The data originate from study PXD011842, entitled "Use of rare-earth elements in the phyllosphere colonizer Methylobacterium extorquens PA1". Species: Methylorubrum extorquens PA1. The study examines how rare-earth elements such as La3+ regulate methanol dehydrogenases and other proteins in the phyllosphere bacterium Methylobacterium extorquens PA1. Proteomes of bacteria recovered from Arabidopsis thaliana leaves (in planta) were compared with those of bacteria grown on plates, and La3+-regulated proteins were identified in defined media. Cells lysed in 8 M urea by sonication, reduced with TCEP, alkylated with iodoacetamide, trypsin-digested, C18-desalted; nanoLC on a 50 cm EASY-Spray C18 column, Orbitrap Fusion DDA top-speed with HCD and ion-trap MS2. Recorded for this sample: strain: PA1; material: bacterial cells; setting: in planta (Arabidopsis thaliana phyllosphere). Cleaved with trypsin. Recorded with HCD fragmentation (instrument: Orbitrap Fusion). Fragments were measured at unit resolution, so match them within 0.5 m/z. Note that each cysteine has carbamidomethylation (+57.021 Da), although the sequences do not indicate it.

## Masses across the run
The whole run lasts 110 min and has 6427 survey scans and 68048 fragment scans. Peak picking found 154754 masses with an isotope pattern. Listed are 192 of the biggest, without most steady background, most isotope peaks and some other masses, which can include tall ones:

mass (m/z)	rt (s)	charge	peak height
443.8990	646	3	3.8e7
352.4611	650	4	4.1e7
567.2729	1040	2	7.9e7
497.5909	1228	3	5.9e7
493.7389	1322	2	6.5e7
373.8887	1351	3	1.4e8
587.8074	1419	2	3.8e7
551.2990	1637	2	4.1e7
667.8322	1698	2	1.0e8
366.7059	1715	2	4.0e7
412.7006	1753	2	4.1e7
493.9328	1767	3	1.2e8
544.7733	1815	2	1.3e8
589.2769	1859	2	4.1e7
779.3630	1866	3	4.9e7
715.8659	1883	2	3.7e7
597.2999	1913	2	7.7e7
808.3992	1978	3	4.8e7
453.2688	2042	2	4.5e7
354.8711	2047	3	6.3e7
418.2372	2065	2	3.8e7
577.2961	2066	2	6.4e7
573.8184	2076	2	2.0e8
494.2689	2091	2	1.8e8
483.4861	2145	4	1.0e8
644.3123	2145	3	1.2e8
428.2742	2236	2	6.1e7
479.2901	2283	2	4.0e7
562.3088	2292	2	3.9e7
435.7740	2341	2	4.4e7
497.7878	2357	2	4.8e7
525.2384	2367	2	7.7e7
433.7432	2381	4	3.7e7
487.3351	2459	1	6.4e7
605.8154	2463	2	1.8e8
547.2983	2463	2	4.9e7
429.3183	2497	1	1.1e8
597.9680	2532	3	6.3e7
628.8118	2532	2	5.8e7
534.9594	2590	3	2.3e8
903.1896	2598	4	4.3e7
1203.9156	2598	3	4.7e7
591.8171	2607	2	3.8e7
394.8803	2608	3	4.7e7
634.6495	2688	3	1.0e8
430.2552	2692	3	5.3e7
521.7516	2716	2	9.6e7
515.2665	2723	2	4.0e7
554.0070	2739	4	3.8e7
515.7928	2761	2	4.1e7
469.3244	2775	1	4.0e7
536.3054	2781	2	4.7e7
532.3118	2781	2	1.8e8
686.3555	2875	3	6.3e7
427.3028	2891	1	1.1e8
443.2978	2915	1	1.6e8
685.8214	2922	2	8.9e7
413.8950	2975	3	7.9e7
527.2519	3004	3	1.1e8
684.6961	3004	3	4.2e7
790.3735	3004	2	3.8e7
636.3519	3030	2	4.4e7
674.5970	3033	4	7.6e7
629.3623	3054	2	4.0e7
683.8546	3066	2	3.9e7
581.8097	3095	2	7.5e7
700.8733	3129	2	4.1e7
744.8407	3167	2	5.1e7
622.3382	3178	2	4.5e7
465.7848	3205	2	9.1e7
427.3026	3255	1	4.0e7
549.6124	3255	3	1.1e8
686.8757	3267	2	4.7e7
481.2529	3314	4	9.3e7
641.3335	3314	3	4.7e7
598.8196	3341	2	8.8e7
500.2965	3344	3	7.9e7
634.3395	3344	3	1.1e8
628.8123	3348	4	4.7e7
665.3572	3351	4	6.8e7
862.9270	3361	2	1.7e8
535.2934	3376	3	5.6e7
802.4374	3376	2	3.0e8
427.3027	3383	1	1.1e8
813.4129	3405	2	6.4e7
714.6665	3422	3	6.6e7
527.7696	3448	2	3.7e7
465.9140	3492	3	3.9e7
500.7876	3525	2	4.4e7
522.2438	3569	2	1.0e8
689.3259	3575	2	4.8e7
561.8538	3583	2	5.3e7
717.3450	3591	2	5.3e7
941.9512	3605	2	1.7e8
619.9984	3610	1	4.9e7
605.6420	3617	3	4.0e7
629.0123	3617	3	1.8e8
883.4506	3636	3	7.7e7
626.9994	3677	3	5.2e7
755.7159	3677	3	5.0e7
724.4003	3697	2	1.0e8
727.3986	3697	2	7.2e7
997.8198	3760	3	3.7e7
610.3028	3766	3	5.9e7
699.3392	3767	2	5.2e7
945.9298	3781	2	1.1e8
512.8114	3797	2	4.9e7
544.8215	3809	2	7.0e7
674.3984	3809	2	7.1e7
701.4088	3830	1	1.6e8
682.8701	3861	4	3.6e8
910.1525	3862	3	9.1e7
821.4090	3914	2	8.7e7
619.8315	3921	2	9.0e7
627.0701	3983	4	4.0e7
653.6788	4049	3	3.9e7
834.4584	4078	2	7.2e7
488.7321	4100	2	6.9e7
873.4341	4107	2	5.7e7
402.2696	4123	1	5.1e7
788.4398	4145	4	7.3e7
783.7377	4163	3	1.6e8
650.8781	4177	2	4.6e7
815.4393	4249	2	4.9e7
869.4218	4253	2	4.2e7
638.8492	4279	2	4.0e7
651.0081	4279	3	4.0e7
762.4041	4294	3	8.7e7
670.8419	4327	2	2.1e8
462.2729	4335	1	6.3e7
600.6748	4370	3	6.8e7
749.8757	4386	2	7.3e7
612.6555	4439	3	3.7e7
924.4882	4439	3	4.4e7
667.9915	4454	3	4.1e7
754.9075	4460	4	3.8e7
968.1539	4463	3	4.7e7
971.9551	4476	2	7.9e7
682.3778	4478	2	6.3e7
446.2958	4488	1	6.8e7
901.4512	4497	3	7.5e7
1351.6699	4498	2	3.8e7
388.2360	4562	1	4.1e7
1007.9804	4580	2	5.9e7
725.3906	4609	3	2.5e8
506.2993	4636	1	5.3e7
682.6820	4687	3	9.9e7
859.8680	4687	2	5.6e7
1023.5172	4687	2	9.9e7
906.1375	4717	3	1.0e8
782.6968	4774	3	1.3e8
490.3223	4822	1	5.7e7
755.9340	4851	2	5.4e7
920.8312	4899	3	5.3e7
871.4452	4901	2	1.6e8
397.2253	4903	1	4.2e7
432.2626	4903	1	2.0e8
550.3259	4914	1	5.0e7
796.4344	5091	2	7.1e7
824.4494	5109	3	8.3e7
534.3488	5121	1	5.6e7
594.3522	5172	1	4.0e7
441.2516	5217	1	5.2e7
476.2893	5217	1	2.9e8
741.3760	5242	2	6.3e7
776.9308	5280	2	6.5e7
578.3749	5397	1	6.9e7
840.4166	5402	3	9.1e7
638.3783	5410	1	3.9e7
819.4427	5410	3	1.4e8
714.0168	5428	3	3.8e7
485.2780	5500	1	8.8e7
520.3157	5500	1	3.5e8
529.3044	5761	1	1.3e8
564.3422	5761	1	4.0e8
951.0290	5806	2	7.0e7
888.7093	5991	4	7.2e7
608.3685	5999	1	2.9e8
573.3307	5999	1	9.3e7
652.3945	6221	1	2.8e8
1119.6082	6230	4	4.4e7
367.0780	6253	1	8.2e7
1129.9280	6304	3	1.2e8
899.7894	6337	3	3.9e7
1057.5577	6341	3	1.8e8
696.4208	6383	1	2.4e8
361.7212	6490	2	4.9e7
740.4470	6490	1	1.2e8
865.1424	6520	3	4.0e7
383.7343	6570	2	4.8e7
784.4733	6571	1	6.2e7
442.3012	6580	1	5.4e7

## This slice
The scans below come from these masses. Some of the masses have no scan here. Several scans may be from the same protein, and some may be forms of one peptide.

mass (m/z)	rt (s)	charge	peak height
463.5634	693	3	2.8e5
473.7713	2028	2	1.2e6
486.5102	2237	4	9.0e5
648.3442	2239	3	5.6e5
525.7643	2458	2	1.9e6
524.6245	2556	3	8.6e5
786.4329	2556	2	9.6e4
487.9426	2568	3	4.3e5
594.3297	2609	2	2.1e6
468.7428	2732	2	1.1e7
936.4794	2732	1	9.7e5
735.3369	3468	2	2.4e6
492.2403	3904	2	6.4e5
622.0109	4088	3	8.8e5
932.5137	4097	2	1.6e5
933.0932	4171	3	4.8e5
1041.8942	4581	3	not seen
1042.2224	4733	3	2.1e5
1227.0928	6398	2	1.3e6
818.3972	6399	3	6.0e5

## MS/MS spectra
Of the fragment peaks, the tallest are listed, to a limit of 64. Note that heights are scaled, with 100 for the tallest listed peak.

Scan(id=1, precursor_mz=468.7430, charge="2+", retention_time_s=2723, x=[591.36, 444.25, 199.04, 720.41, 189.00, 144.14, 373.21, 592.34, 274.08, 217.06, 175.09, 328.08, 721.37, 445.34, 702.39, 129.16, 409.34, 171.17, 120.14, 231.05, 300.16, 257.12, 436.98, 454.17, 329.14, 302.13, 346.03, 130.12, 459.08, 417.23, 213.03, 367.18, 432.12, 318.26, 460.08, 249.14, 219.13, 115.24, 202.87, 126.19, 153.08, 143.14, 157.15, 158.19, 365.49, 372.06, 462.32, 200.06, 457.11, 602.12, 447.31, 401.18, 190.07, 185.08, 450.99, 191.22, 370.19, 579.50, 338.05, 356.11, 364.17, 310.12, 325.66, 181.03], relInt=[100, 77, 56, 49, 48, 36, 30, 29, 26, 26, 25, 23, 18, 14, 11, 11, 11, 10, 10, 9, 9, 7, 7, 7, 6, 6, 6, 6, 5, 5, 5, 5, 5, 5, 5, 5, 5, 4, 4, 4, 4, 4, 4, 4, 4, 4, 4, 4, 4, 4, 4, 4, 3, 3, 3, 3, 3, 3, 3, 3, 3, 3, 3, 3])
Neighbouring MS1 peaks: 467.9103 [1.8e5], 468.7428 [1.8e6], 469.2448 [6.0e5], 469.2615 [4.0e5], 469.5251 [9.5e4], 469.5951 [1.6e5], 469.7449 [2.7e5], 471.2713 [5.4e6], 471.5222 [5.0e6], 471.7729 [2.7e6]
Candidates, best first:
1) DTEFAVVR	0.99
Marked peaks: y(5) = 591.36; y(4) = 444.25; b(2)-H2O = 199.04; y(6) = 720.41; a(2) = 189.00; y(3) = 373.21; y(5) isotope = 592.34; y(2) = 274.08; b(2) = 217.06; y(1) = 175.09; b(3)-H2O = 328.08; y(6) isotope = 721.37; y(4) isotope = 445.34; y(6)-H2O = 702.39; immonium F = 120.14; y(2)-NH3 = 257.12; b(3) = 346.03

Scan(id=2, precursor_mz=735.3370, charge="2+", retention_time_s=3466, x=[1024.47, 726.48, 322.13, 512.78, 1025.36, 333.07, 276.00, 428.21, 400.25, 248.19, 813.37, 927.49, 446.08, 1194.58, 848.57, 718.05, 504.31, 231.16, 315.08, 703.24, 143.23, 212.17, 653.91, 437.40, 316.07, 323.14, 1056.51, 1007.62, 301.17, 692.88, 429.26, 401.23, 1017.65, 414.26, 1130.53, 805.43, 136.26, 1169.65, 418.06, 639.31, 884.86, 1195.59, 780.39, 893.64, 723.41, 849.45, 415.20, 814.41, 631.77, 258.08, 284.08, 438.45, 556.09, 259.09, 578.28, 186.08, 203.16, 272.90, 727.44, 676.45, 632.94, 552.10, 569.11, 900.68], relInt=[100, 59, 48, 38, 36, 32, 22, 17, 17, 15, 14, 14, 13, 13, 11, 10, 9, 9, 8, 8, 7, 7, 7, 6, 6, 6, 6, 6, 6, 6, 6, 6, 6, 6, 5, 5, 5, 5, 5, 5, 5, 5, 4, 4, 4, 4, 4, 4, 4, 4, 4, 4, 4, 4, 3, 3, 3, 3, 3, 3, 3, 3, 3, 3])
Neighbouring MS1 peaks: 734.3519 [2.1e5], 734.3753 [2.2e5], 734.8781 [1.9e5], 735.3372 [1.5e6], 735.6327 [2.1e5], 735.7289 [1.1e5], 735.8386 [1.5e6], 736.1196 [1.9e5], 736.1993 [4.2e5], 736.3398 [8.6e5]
Candidates, best first:
1) QFGLPNSSSDDFR	0.99
Marked peaks: y(9) = 1024.47; y(2) = 322.13; y(9) 2+ = 512.78; y(9) isotope = 1025.36; b(3) = 333.07; b(2) = 276.00; b(4)-H2O = 428.21; a(2) = 248.19; y(7) = 813.37; y(8) = 927.49; b(4) = 446.08; y(11) = 1194.58; b(3)-H2O = 315.08; y(3) = 437.40; b(11)-H2O = 1130.53; y(11) isotope = 1195.59; b(2)-H2O = 258.08; y(4) = 552.10

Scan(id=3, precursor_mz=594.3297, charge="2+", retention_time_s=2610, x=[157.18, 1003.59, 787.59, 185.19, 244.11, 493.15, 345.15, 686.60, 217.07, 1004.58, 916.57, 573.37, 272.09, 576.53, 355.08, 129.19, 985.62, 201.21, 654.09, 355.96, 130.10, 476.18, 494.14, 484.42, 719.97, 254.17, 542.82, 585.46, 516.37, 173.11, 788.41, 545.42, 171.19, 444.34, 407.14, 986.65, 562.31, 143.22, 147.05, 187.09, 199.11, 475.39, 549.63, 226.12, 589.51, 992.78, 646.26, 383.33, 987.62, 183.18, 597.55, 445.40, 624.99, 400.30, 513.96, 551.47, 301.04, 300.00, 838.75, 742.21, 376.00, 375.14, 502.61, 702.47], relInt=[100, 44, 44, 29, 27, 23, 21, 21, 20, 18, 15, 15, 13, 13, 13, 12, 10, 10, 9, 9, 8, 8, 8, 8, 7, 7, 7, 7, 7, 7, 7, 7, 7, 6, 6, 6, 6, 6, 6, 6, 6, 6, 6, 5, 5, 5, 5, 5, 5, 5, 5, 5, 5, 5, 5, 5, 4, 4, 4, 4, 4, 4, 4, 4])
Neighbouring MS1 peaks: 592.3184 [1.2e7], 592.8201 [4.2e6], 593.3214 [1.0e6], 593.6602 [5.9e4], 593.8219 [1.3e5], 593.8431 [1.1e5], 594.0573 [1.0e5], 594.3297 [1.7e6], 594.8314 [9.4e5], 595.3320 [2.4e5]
Candidates, best first:
1) ALSETIEVTPK	0.99
Marked peaks: a(2) = 157.18; y(9) = 1003.59; y(7) = 787.59; b(2) = 185.19; y(2) or a(3) = 244.11; y(3) = 345.15; y(6) = 686.60; y(9) isotope = 1004.58; y(8) = 916.57; y(5) = 573.37; b(3) = 272.09; y(1)-H2O = 129.19; y(9)-H2O = 985.62; b(5)-H2O = 484.42; b(3)-H2O = 254.17; y(7) isotope = 788.41; y(4) = 444.34; y(1) = 147.05; y(2)-H2O = 226.12; b(4)-H2O = 383.33

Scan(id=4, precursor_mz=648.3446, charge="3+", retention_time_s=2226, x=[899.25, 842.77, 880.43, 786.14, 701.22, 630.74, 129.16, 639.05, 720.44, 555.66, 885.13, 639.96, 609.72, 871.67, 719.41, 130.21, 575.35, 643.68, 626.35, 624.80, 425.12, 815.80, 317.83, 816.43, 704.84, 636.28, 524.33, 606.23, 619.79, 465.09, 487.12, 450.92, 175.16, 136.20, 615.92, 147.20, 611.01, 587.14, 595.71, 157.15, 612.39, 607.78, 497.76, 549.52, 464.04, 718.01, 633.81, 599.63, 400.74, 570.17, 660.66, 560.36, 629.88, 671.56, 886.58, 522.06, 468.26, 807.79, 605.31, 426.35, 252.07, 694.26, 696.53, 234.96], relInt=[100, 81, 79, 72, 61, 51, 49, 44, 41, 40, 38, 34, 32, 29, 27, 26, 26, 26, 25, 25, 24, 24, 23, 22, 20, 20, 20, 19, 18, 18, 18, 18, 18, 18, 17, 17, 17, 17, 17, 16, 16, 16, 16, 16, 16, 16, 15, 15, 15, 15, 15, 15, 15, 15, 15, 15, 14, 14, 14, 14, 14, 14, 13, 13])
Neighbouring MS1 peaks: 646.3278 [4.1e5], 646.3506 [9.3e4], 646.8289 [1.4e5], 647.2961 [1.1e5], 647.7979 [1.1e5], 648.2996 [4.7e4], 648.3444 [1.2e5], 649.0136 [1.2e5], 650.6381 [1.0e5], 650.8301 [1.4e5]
Candidates, best first:
1) ALQTEDRAEEARAELIK	0.99
Marked peaks: b(16) 2+ = 899.25; b(15) 2+ = 842.77; y(15) 2+ = 880.43; b(14) 2+ = 786.14; y(12) 2+ = 701.22; y(1)-H2O = 129.16; y(11) 2+ = 643.68; y(1) = 147.20; a(2) or b(3) 2+ = 157.15; b(11) 2+ = 607.78

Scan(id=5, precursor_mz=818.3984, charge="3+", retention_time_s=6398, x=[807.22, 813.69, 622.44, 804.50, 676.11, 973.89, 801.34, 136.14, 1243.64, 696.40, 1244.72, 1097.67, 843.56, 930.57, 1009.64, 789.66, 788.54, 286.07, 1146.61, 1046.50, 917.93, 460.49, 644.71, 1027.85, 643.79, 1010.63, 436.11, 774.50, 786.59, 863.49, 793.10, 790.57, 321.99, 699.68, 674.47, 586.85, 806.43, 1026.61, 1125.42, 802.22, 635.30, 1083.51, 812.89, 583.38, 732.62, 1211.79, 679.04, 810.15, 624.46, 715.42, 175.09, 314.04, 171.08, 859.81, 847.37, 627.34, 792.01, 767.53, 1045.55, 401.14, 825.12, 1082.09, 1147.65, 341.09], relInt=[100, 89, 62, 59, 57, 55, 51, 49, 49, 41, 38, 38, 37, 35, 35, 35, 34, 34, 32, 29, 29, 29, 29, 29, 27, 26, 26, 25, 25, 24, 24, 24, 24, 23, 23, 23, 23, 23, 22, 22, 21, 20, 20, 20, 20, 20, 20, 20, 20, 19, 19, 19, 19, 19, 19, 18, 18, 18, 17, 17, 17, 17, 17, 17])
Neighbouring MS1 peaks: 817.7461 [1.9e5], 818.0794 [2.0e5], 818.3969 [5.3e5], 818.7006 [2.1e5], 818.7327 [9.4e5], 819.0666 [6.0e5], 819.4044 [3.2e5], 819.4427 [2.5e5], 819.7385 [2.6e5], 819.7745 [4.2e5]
Candidates, best first:
1) TGYAAGGGVEYALPTDSFLNFFR	0.99
Marked peaks: y(10) 2+ = 622.44; immonium Y = 136.14; y(10) = 1243.64; y(5) = 696.40; y(10) isotope = 1244.72; b(12) = 1097.67; y(6) = 843.56; y(7) = 930.57; y(9) = 1146.61; b(10) = 863.49; b(11) = 1026.61; b(8) = 635.30; y(4) = 583.38; y(11) 2+ = 679.04; y(1) = 175.09; y(8) = 1045.55; y(9) isotope = 1147.65

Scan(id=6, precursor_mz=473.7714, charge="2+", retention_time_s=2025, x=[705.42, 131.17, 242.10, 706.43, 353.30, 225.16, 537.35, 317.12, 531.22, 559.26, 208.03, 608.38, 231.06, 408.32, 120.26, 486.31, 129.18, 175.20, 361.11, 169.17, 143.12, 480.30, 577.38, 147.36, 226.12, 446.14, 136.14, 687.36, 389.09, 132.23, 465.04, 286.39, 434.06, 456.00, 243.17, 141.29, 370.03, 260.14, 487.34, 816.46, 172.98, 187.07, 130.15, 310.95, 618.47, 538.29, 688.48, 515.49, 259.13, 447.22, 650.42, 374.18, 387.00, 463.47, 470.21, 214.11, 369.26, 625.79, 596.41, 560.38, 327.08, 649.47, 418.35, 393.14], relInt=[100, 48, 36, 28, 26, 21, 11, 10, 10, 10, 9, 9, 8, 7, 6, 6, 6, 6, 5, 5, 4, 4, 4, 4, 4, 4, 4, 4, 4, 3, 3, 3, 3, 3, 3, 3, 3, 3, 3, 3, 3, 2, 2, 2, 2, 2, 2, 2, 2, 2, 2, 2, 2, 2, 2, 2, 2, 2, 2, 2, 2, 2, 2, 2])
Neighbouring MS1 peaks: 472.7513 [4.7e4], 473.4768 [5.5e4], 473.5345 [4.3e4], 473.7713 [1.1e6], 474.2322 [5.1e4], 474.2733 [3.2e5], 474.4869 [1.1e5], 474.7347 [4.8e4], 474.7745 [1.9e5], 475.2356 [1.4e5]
Candidates, best first:
1) LQPAGYGLK	0.99
Marked peaks: y(7) = 705.42; b(2) = 242.10; y(7) isotope = 706.43; y(7) 2+ = 353.30; b(2)-NH3 = 225.16; y(5) = 537.35; y(3) = 317.12; y(6) = 608.38; y(1)-H2O = 129.18; y(4) = 480.30; immonium Y = 136.14; b(7) = 687.36; y(2) = 260.14; y(8)-NH3 = 816.46; y(5) isotope = 538.29

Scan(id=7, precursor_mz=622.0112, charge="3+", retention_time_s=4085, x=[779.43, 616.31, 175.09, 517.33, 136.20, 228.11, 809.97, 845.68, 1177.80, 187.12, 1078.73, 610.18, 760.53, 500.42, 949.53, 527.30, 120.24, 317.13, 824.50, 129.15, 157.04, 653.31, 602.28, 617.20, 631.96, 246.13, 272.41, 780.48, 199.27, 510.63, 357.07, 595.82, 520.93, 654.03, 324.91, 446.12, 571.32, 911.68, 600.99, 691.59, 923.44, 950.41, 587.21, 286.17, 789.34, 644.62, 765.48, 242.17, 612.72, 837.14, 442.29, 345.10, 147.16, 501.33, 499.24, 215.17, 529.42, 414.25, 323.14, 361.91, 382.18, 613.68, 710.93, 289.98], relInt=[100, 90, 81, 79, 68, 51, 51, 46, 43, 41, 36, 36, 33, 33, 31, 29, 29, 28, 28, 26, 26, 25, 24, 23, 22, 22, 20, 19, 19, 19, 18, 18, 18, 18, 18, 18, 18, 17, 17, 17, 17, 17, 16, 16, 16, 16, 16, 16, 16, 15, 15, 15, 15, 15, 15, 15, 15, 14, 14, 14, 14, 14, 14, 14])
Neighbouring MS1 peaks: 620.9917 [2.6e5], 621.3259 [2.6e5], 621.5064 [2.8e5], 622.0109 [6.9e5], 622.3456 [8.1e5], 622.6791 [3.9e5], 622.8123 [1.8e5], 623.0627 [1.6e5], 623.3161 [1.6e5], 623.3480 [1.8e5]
Candidates, best first:
1) SSAVTLKVEGLYVNLDR	0.99
Marked peaks: y(6) = 779.43; b(2) or y(1) = 175.09; y(4) = 517.33; immonium Y = 136.20; b(3)-H2O = 228.11; y(14) 2+ = 809.97; y(15) 2+ or b(16) 2+ = 845.68; y(10) = 1177.80; y(9) = 1078.73; y(13) 2+ = 760.53; y(8) = 949.53; b(2)-H2O or y(1)-H2O = 157.04; y(11) 2+ = 653.31; b(3) = 246.13; y(6) isotope = 780.48; y(8) isotope = 950.41; b(4) = 345.10; a(2) = 147.16; y(4)-H2O = 499.24

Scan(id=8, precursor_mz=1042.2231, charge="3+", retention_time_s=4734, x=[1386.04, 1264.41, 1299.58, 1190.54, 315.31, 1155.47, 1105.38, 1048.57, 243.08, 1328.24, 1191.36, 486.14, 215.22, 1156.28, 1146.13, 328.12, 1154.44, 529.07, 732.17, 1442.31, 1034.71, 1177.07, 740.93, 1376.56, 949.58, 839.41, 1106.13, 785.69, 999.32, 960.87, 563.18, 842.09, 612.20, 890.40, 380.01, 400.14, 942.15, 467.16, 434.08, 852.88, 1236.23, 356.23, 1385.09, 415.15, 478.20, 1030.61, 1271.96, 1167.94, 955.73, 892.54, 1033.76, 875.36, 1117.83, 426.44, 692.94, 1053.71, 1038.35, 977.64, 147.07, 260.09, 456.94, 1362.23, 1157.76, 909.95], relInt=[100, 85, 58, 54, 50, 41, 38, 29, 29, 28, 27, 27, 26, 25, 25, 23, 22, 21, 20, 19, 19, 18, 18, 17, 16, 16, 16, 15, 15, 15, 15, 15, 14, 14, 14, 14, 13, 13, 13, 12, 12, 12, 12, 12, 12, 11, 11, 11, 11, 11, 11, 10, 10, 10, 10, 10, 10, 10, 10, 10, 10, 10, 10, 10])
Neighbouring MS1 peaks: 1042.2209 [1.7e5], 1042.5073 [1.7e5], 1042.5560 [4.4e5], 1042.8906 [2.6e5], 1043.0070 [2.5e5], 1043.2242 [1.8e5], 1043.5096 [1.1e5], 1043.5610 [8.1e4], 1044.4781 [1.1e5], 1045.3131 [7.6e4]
Candidates, best first:
1) GGGALNGAFAVN(+0.98)NAGAVIGTTSPGVIVVSGPSRR	0.50
2) GGGALNGAFAVNN(+0.98)AGAVIGTTSPGVIVVSGPSRR	0.30
3) other	0.20
Marked peaks, taking the likeliest candidate: y(26) 2+ = 1264.41; y(27) 2+ = 1299.58; y(25) 2+ = 1190.54; y(24) 2+ = 1155.47; y(23) 2+ = 1105.38; y(22) 2+ = 1048.57; b(4) = 243.08; y(28) 2+ = 1328.24; y(8)-H2O = 839.41; y(16) 2+ = 785.69; y(17) 2+ = 842.09; y(7) 2+ = 380.01; b(5) = 356.23; y(29) 2+ = 1385.09; b(12) = 1030.61; y(20) 2+ = 955.73

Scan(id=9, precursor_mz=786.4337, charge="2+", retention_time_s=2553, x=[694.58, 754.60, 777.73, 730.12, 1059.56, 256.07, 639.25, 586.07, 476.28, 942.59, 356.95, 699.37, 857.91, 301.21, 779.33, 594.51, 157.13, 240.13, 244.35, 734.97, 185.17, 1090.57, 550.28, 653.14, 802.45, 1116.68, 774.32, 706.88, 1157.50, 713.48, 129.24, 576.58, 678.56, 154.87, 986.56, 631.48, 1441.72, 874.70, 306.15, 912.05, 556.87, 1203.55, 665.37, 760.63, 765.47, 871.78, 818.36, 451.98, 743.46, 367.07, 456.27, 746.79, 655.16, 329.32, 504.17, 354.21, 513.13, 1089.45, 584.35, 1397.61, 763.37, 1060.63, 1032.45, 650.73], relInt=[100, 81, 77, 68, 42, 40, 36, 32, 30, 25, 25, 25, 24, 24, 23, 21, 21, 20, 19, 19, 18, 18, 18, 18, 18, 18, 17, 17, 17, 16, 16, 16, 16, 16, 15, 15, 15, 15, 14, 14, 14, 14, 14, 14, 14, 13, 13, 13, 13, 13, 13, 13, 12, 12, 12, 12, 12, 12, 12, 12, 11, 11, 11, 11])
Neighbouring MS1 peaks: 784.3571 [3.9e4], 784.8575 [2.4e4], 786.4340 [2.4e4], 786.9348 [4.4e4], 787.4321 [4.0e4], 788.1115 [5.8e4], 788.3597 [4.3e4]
Candidates, best first:
1) IAAEQGKNELLVMR	0.99
Marked peaks: y(12) 2+ = 694.58; prec-H2O 2+ = 777.73; y(13) 2+ = 730.12; y(9) = 1059.56; b(3) = 256.07; y(10) 2+ = 594.51; a(2) or y(1)-H2O = 157.13; b(2) = 185.17; y(5) = 631.48; y(13)-NH3 = 1441.72; y(7) = 874.70; y(2) = 306.15; y(6) = 760.63; y(6)-NH3 = 743.46; b(4)-H2O = 367.07; b(5) = 513.13; b(13) = 1397.61; y(9) isotope = 1060.63

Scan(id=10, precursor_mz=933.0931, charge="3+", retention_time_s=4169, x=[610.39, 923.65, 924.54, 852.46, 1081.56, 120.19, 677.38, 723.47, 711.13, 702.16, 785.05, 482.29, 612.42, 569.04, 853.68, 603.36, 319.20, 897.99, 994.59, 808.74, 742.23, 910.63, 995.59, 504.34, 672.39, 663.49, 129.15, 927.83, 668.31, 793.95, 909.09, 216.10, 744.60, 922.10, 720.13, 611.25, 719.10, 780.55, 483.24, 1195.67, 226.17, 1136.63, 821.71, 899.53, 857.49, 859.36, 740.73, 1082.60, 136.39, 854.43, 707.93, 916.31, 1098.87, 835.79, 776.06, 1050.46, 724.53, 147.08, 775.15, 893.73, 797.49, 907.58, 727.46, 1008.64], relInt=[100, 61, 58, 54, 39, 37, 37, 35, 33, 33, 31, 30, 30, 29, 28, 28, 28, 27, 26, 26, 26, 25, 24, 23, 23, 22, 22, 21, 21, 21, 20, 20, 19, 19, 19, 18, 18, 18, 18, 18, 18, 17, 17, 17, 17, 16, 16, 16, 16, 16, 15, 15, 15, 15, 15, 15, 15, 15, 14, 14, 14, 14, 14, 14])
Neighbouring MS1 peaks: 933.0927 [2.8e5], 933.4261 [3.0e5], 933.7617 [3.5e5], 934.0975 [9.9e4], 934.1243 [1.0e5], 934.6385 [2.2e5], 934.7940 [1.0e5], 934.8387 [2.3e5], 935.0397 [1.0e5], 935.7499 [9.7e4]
Candidates, best first:
1) TNPQTEHELGDESFMSAAELGAYTAK	0.99
Marked peaks: y(6) = 610.39; y(9) = 923.65; y(8) = 852.46; y(11) = 1081.56; immonium F = 120.19; y(7) = 723.47; b(13)-H2O 2+ = 711.13; y(4) = 482.29; y(3) = 319.20; y(10) = 994.59; y(1)-H2O = 129.15; b(2) = 216.10; y(18)-H2O 2+ = 922.10; b(13) 2+ = 720.13; y(6) isotope = 611.25; y(12)-NH3 = 1195.67; y(11) isotope = 1082.60; b(9) = 1050.46; y(7) isotope = 724.53; y(1) = 147.08

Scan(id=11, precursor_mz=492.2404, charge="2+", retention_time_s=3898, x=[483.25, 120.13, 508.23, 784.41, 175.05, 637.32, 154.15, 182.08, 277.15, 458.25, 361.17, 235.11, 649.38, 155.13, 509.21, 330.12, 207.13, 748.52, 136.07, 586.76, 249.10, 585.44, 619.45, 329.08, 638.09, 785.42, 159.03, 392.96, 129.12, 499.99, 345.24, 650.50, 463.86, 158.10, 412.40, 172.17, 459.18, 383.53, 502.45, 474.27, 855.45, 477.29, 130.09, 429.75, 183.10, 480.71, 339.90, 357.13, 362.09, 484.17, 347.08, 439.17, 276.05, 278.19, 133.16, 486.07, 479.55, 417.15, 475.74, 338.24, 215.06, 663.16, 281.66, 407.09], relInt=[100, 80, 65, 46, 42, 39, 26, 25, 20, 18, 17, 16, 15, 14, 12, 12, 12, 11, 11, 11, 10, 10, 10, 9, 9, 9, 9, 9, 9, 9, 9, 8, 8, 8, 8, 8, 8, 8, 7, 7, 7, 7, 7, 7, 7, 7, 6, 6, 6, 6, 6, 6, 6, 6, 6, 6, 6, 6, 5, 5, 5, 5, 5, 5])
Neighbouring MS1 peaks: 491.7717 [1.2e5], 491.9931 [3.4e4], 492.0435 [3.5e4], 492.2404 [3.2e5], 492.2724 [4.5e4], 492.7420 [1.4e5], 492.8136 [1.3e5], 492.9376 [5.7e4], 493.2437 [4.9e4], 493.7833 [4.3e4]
Candidates, best first:
1) QAFEFWR	0.99
Marked peaks: prec-H2O 2+ = 483.25; immonium F = 120.13; y(3) = 508.23; y(5) = 784.41; y(1) = 175.05; y(4) = 637.32; b(2)-H2O = 182.08; b(4)-H2O = 458.25; y(2) = 361.17; y(3) isotope = 509.21; b(3)-NH3 = 330.12; b(3)-H2O = 329.08; y(5) isotope = 785.42; immonium W = 159.03; y(5) 2+ = 392.96; y(1)-NH3 = 158.10; a(2) = 172.17; y(6) = 855.45; b(3) = 347.08

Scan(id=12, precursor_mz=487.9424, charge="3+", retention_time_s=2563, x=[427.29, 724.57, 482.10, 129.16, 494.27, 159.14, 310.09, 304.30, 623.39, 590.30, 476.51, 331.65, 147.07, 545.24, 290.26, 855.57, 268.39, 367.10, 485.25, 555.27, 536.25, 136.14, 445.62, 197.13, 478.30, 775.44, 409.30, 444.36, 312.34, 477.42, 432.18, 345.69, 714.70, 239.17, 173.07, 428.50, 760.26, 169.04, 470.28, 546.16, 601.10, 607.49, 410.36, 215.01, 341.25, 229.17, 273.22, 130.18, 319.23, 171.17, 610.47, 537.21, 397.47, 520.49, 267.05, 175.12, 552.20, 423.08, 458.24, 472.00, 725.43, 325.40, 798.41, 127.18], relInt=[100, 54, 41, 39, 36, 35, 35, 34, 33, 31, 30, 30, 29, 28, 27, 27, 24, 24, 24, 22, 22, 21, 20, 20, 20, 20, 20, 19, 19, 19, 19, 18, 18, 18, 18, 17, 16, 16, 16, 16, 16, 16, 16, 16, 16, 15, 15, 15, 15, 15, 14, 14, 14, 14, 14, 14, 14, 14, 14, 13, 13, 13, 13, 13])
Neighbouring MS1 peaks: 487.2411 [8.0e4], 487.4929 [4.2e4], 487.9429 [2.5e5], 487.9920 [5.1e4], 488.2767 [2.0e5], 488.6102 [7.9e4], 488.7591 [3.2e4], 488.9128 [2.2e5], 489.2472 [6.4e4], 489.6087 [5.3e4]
Candidates, best first:
1) KVHEIMTSLLYK	0.50
2) KVHEIMTSLIYK	0.50
Marked peaks, taking the likeliest candidate: y(6) = 724.57; prec-H2O 3+ = 482.10; y(1)-H2O = 129.16; b(4) = 494.27; y(2) = 310.09; b(5) 2+ = 304.30; y(5) = 623.39; b(5)-NH3 = 590.30; y(1) = 147.07; y(7) = 855.57; y(4) = 536.25; immonium Y = 136.14; b(5) = 607.49; b(9) 2+ = 520.49; y(3) = 423.08; y(6) isotope = 725.43

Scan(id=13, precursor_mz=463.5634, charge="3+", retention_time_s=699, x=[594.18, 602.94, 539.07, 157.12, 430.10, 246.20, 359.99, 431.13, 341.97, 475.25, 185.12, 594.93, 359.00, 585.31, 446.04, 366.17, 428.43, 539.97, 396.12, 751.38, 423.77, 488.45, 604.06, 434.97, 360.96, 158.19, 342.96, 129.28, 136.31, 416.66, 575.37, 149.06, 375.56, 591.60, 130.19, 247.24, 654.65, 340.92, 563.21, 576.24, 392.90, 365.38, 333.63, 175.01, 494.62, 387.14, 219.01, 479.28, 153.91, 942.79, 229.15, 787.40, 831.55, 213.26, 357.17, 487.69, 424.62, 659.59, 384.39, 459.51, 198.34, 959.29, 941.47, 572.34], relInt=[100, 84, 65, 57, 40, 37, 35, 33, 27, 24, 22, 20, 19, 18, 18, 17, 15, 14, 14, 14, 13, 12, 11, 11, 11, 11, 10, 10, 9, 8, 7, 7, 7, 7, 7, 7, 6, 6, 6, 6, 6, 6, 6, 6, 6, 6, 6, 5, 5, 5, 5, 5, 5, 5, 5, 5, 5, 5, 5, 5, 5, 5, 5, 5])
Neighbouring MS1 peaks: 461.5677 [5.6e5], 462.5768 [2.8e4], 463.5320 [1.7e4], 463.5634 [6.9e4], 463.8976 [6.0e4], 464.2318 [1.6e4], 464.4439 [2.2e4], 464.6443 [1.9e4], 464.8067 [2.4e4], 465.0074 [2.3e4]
Relative to scan 4, this peptide measures about 554.34 Da lighter. Moved by the same mass, divided by the ion's charge: that scan's y(11) 2+ to 366.17 (y(6) 2+ here), y(12) 2+ to 423.77 (y(7) 2+ here), y(15) 2+ to 602.94 (y(10) 2+ here).
Candidates, best first:
1) ALQTEDRAEEAR	0.99
Marked peaks: y(10) 2+ = 602.94; y(9) 2+ = 539.07; a(2) or y(1)-H2O = 157.12; y(2) = 246.20; y(9) 3+ = 359.99; b(2) = 185.12; y(6) 2+ = 366.17; y(7) 2+ = 423.77; y(8) 2+ = 488.45; y(5) = 575.37; y(1) = 175.01; y(2)-NH3 = 229.15; y(11) 2+ = 659.59; b(10) 2+ = 572.34

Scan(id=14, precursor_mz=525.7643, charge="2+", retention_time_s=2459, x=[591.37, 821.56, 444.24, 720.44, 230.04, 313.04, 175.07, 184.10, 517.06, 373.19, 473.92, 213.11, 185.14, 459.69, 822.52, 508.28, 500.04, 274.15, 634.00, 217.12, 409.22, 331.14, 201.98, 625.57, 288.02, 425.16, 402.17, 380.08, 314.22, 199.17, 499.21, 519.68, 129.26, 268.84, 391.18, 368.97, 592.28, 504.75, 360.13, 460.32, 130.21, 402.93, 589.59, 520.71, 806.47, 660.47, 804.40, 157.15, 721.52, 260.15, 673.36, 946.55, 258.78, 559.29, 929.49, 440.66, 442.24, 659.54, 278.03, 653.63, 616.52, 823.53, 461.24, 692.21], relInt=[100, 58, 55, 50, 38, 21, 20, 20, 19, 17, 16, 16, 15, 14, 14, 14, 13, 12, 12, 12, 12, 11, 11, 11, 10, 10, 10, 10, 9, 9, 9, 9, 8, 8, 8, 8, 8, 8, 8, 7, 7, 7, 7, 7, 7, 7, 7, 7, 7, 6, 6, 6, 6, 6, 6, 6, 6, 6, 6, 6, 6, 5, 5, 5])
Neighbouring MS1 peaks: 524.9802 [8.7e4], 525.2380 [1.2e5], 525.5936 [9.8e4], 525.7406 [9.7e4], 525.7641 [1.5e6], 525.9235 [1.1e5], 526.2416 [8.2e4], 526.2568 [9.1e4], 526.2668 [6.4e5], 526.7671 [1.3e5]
Compared with scan 1, the neutral mass is about 114.04 Da heavier. Recurring here: scan 1's y(1), y(2), y(3), y(4), y(5) and y(6). Moved by the same mass: that scan's b(2) to 331.14 (b(3) here).
Candidates, best first:
1) NDTEFAVVR	0.99
Marked peaks: y(5) = 591.37; y(7) = 821.56; y(4) = 444.24; y(6) = 720.44; b(2) = 230.04; b(3)-H2O = 313.04; y(1) = 175.07; prec-H2O 2+ = 517.06; y(3) = 373.19; b(2)-NH3 = 213.11; y(7) isotope = 822.52; y(2) = 274.15; b(3) = 331.14; a(2) = 201.98; y(5) isotope = 592.28; y(7)-NH3 = 804.40; y(1)-H2O = 157.15; y(6) isotope = 721.52; b(4)-H2O = 442.24

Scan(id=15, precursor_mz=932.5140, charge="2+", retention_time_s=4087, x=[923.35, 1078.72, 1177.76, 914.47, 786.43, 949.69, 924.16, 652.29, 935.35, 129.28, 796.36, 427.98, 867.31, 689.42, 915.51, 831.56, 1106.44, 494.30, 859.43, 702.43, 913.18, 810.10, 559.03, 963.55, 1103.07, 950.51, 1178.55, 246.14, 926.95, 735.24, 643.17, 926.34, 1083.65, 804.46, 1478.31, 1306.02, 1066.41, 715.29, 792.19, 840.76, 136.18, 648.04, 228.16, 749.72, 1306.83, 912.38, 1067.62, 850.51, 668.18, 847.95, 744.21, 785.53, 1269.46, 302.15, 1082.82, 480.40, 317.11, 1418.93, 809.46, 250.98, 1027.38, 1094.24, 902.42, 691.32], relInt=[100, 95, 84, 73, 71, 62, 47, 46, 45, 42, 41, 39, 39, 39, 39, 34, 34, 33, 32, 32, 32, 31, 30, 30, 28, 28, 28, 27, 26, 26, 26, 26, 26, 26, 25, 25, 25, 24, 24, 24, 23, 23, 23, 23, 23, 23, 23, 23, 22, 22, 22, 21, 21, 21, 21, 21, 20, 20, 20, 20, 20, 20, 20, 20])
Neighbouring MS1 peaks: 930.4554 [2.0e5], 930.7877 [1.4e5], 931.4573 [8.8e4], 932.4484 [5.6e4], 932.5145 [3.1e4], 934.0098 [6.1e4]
The same neutral mass as scan 7, in a different charge state and at about the same time. Recurring here: scan 7's b(3), y(8), y(9), y(10) and y(14) 2+.
Candidates, best first:
1) SSAVTLKVEGLYVNLDR	0.90
Marked peaks: prec-H2O 2+ = 923.35; y(9) = 1078.72; y(10) = 1177.76; b(8) = 786.43; y(8) = 949.69; y(14) 2+ = 810.10; y(8) isotope = 950.51; b(3) = 246.14; y(11) = 1306.02; immonium Y = 136.18; b(3)-H2O = 228.16; y(11) isotope = 1306.83; a(4) = 317.11; y(12) = 1418.93

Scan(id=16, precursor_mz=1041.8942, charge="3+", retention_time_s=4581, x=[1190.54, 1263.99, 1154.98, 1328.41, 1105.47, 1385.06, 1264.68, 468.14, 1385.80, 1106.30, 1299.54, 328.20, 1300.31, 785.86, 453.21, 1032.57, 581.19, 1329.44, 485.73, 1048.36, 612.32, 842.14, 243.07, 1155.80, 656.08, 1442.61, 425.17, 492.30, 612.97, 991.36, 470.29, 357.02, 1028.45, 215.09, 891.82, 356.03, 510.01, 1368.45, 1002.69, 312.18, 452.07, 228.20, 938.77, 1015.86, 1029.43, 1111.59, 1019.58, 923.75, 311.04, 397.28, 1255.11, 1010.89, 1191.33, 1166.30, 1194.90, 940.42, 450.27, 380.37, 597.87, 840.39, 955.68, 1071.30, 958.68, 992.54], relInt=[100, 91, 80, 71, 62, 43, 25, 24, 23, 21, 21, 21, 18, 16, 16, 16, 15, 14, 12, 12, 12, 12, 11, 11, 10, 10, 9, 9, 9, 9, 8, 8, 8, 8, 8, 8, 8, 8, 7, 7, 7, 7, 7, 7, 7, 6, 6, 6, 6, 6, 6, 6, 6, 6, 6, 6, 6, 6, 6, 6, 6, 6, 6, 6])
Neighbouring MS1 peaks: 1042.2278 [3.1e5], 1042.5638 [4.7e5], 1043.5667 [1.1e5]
Candidates, best first:
1) GGGALNGAFAVNNAGAVIGTTSPGVIVVSGPSRR	0.99
Marked peaks: y(25) 2+ = 1190.54; y(26) 2+ = 1263.99; y(24) 2+ = 1154.98; y(23) 2+ = 1105.47; y(29) 2+ = 1385.06; y(27) 2+ = 1299.54; a(5) = 328.20; b(6)-NH3 = 453.21; b(8)-NH3 = 581.19; y(9) 2+ = 485.73; y(22) 2+ = 1048.36; y(17) 2+ = 842.14; b(4) = 243.07; y(13) 2+ = 656.08; y(21) 2+ = 991.36; b(6) = 470.29; b(24) 2+ = 1028.45; a(4) = 215.09; y(18) 2+ = 891.82; b(5) = 356.03; y(29) 3+ = 923.75; y(8)-NH3 = 840.39; y(20) 2+ = 955.68

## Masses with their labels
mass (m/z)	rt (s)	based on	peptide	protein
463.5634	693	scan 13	ALQTEDRAEEAR	Uncharacterized protein (B7KQX6)
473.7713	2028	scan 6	LQPAGYGLK	Uncharacterized protein (B7KQX6)
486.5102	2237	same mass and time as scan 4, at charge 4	ALQTEDRAEEARAELIK	Uncharacterized protein (B7KQX6)
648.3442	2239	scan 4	ALQTEDRAEEARAELIK	Uncharacterized protein (B7KQX6)
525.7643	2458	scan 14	NDTEFAVVR	Porin (A0A1S1P3A5)
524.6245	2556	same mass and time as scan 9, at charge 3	IAAEQGKNELLVMR	Uncharacterized protein (B7KQX6)
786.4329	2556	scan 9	IAAEQGKNELLVMR	Uncharacterized protein (B7KQX6)
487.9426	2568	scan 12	KVHEIMTSLLYK (I or L uncertain)	Uncharacterized protein (B7KQX6)
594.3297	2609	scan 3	ALSETIEVTPK	Uncharacterized protein (B7KQX6)
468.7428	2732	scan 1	DTEFAVVR	Porin (A0A1S1P3A5)
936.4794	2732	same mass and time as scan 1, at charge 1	DTEFAVVR	Porin (A0A1S1P3A5)
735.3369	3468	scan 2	QFGLPNSSSDDFR	Porin (A0A1S1P3A5)
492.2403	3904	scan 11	QAFEFWR	Uncharacterized protein (B7KQX6)
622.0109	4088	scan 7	SSAVTLKVEGLYVNLDR	Porin (A0A1S1P3A5)
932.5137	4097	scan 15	SSAVTLKVEGLYVNLDR	Porin (A0A1S1P3A5)
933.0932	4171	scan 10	TNPQTEHELGDESFMSAAELGAYTAK	Uncharacterized protein (B7KQX6)
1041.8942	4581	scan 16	GGGALNGAFAVNNAGAVIGTTSPGVIVVSGPSRR	Porin (A0A1S1P3A5)
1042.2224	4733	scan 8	GGGALNGAFAVN(+0.98)NAGAVIGTTSPGVIVVSGPSRR (only a guess)	Porin (A0A1S1P3A5), if the peptide is right
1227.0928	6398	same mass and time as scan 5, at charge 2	TGYAAGGGVEYALPTDSFLNFFR	Porin (A0A1S1P3A5)
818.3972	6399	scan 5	TGYAAGGGVEYALPTDSFLNFFR	Porin (A0A1S1P3A5)

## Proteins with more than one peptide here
- Scans 1, 2, 5, 7, 14, 15 and 16: 6 peptides of Porin (BK022_18035, A0A1S1P3A5, Methylorubrum extorquens). These scans cover residues 191-286 of its 296 residues. Scan 8 may belong here too.
- Scans 3, 4, 6, 9, 10, 11, 12 and 13: 8 peptides of Uncharacterized protein (Mchl_1296, B7KQX6, Methylorubrum extorquens). These scans cover residues 6-31, 37-76, 79-92, 122-128 and 131-139 of its 164 residues.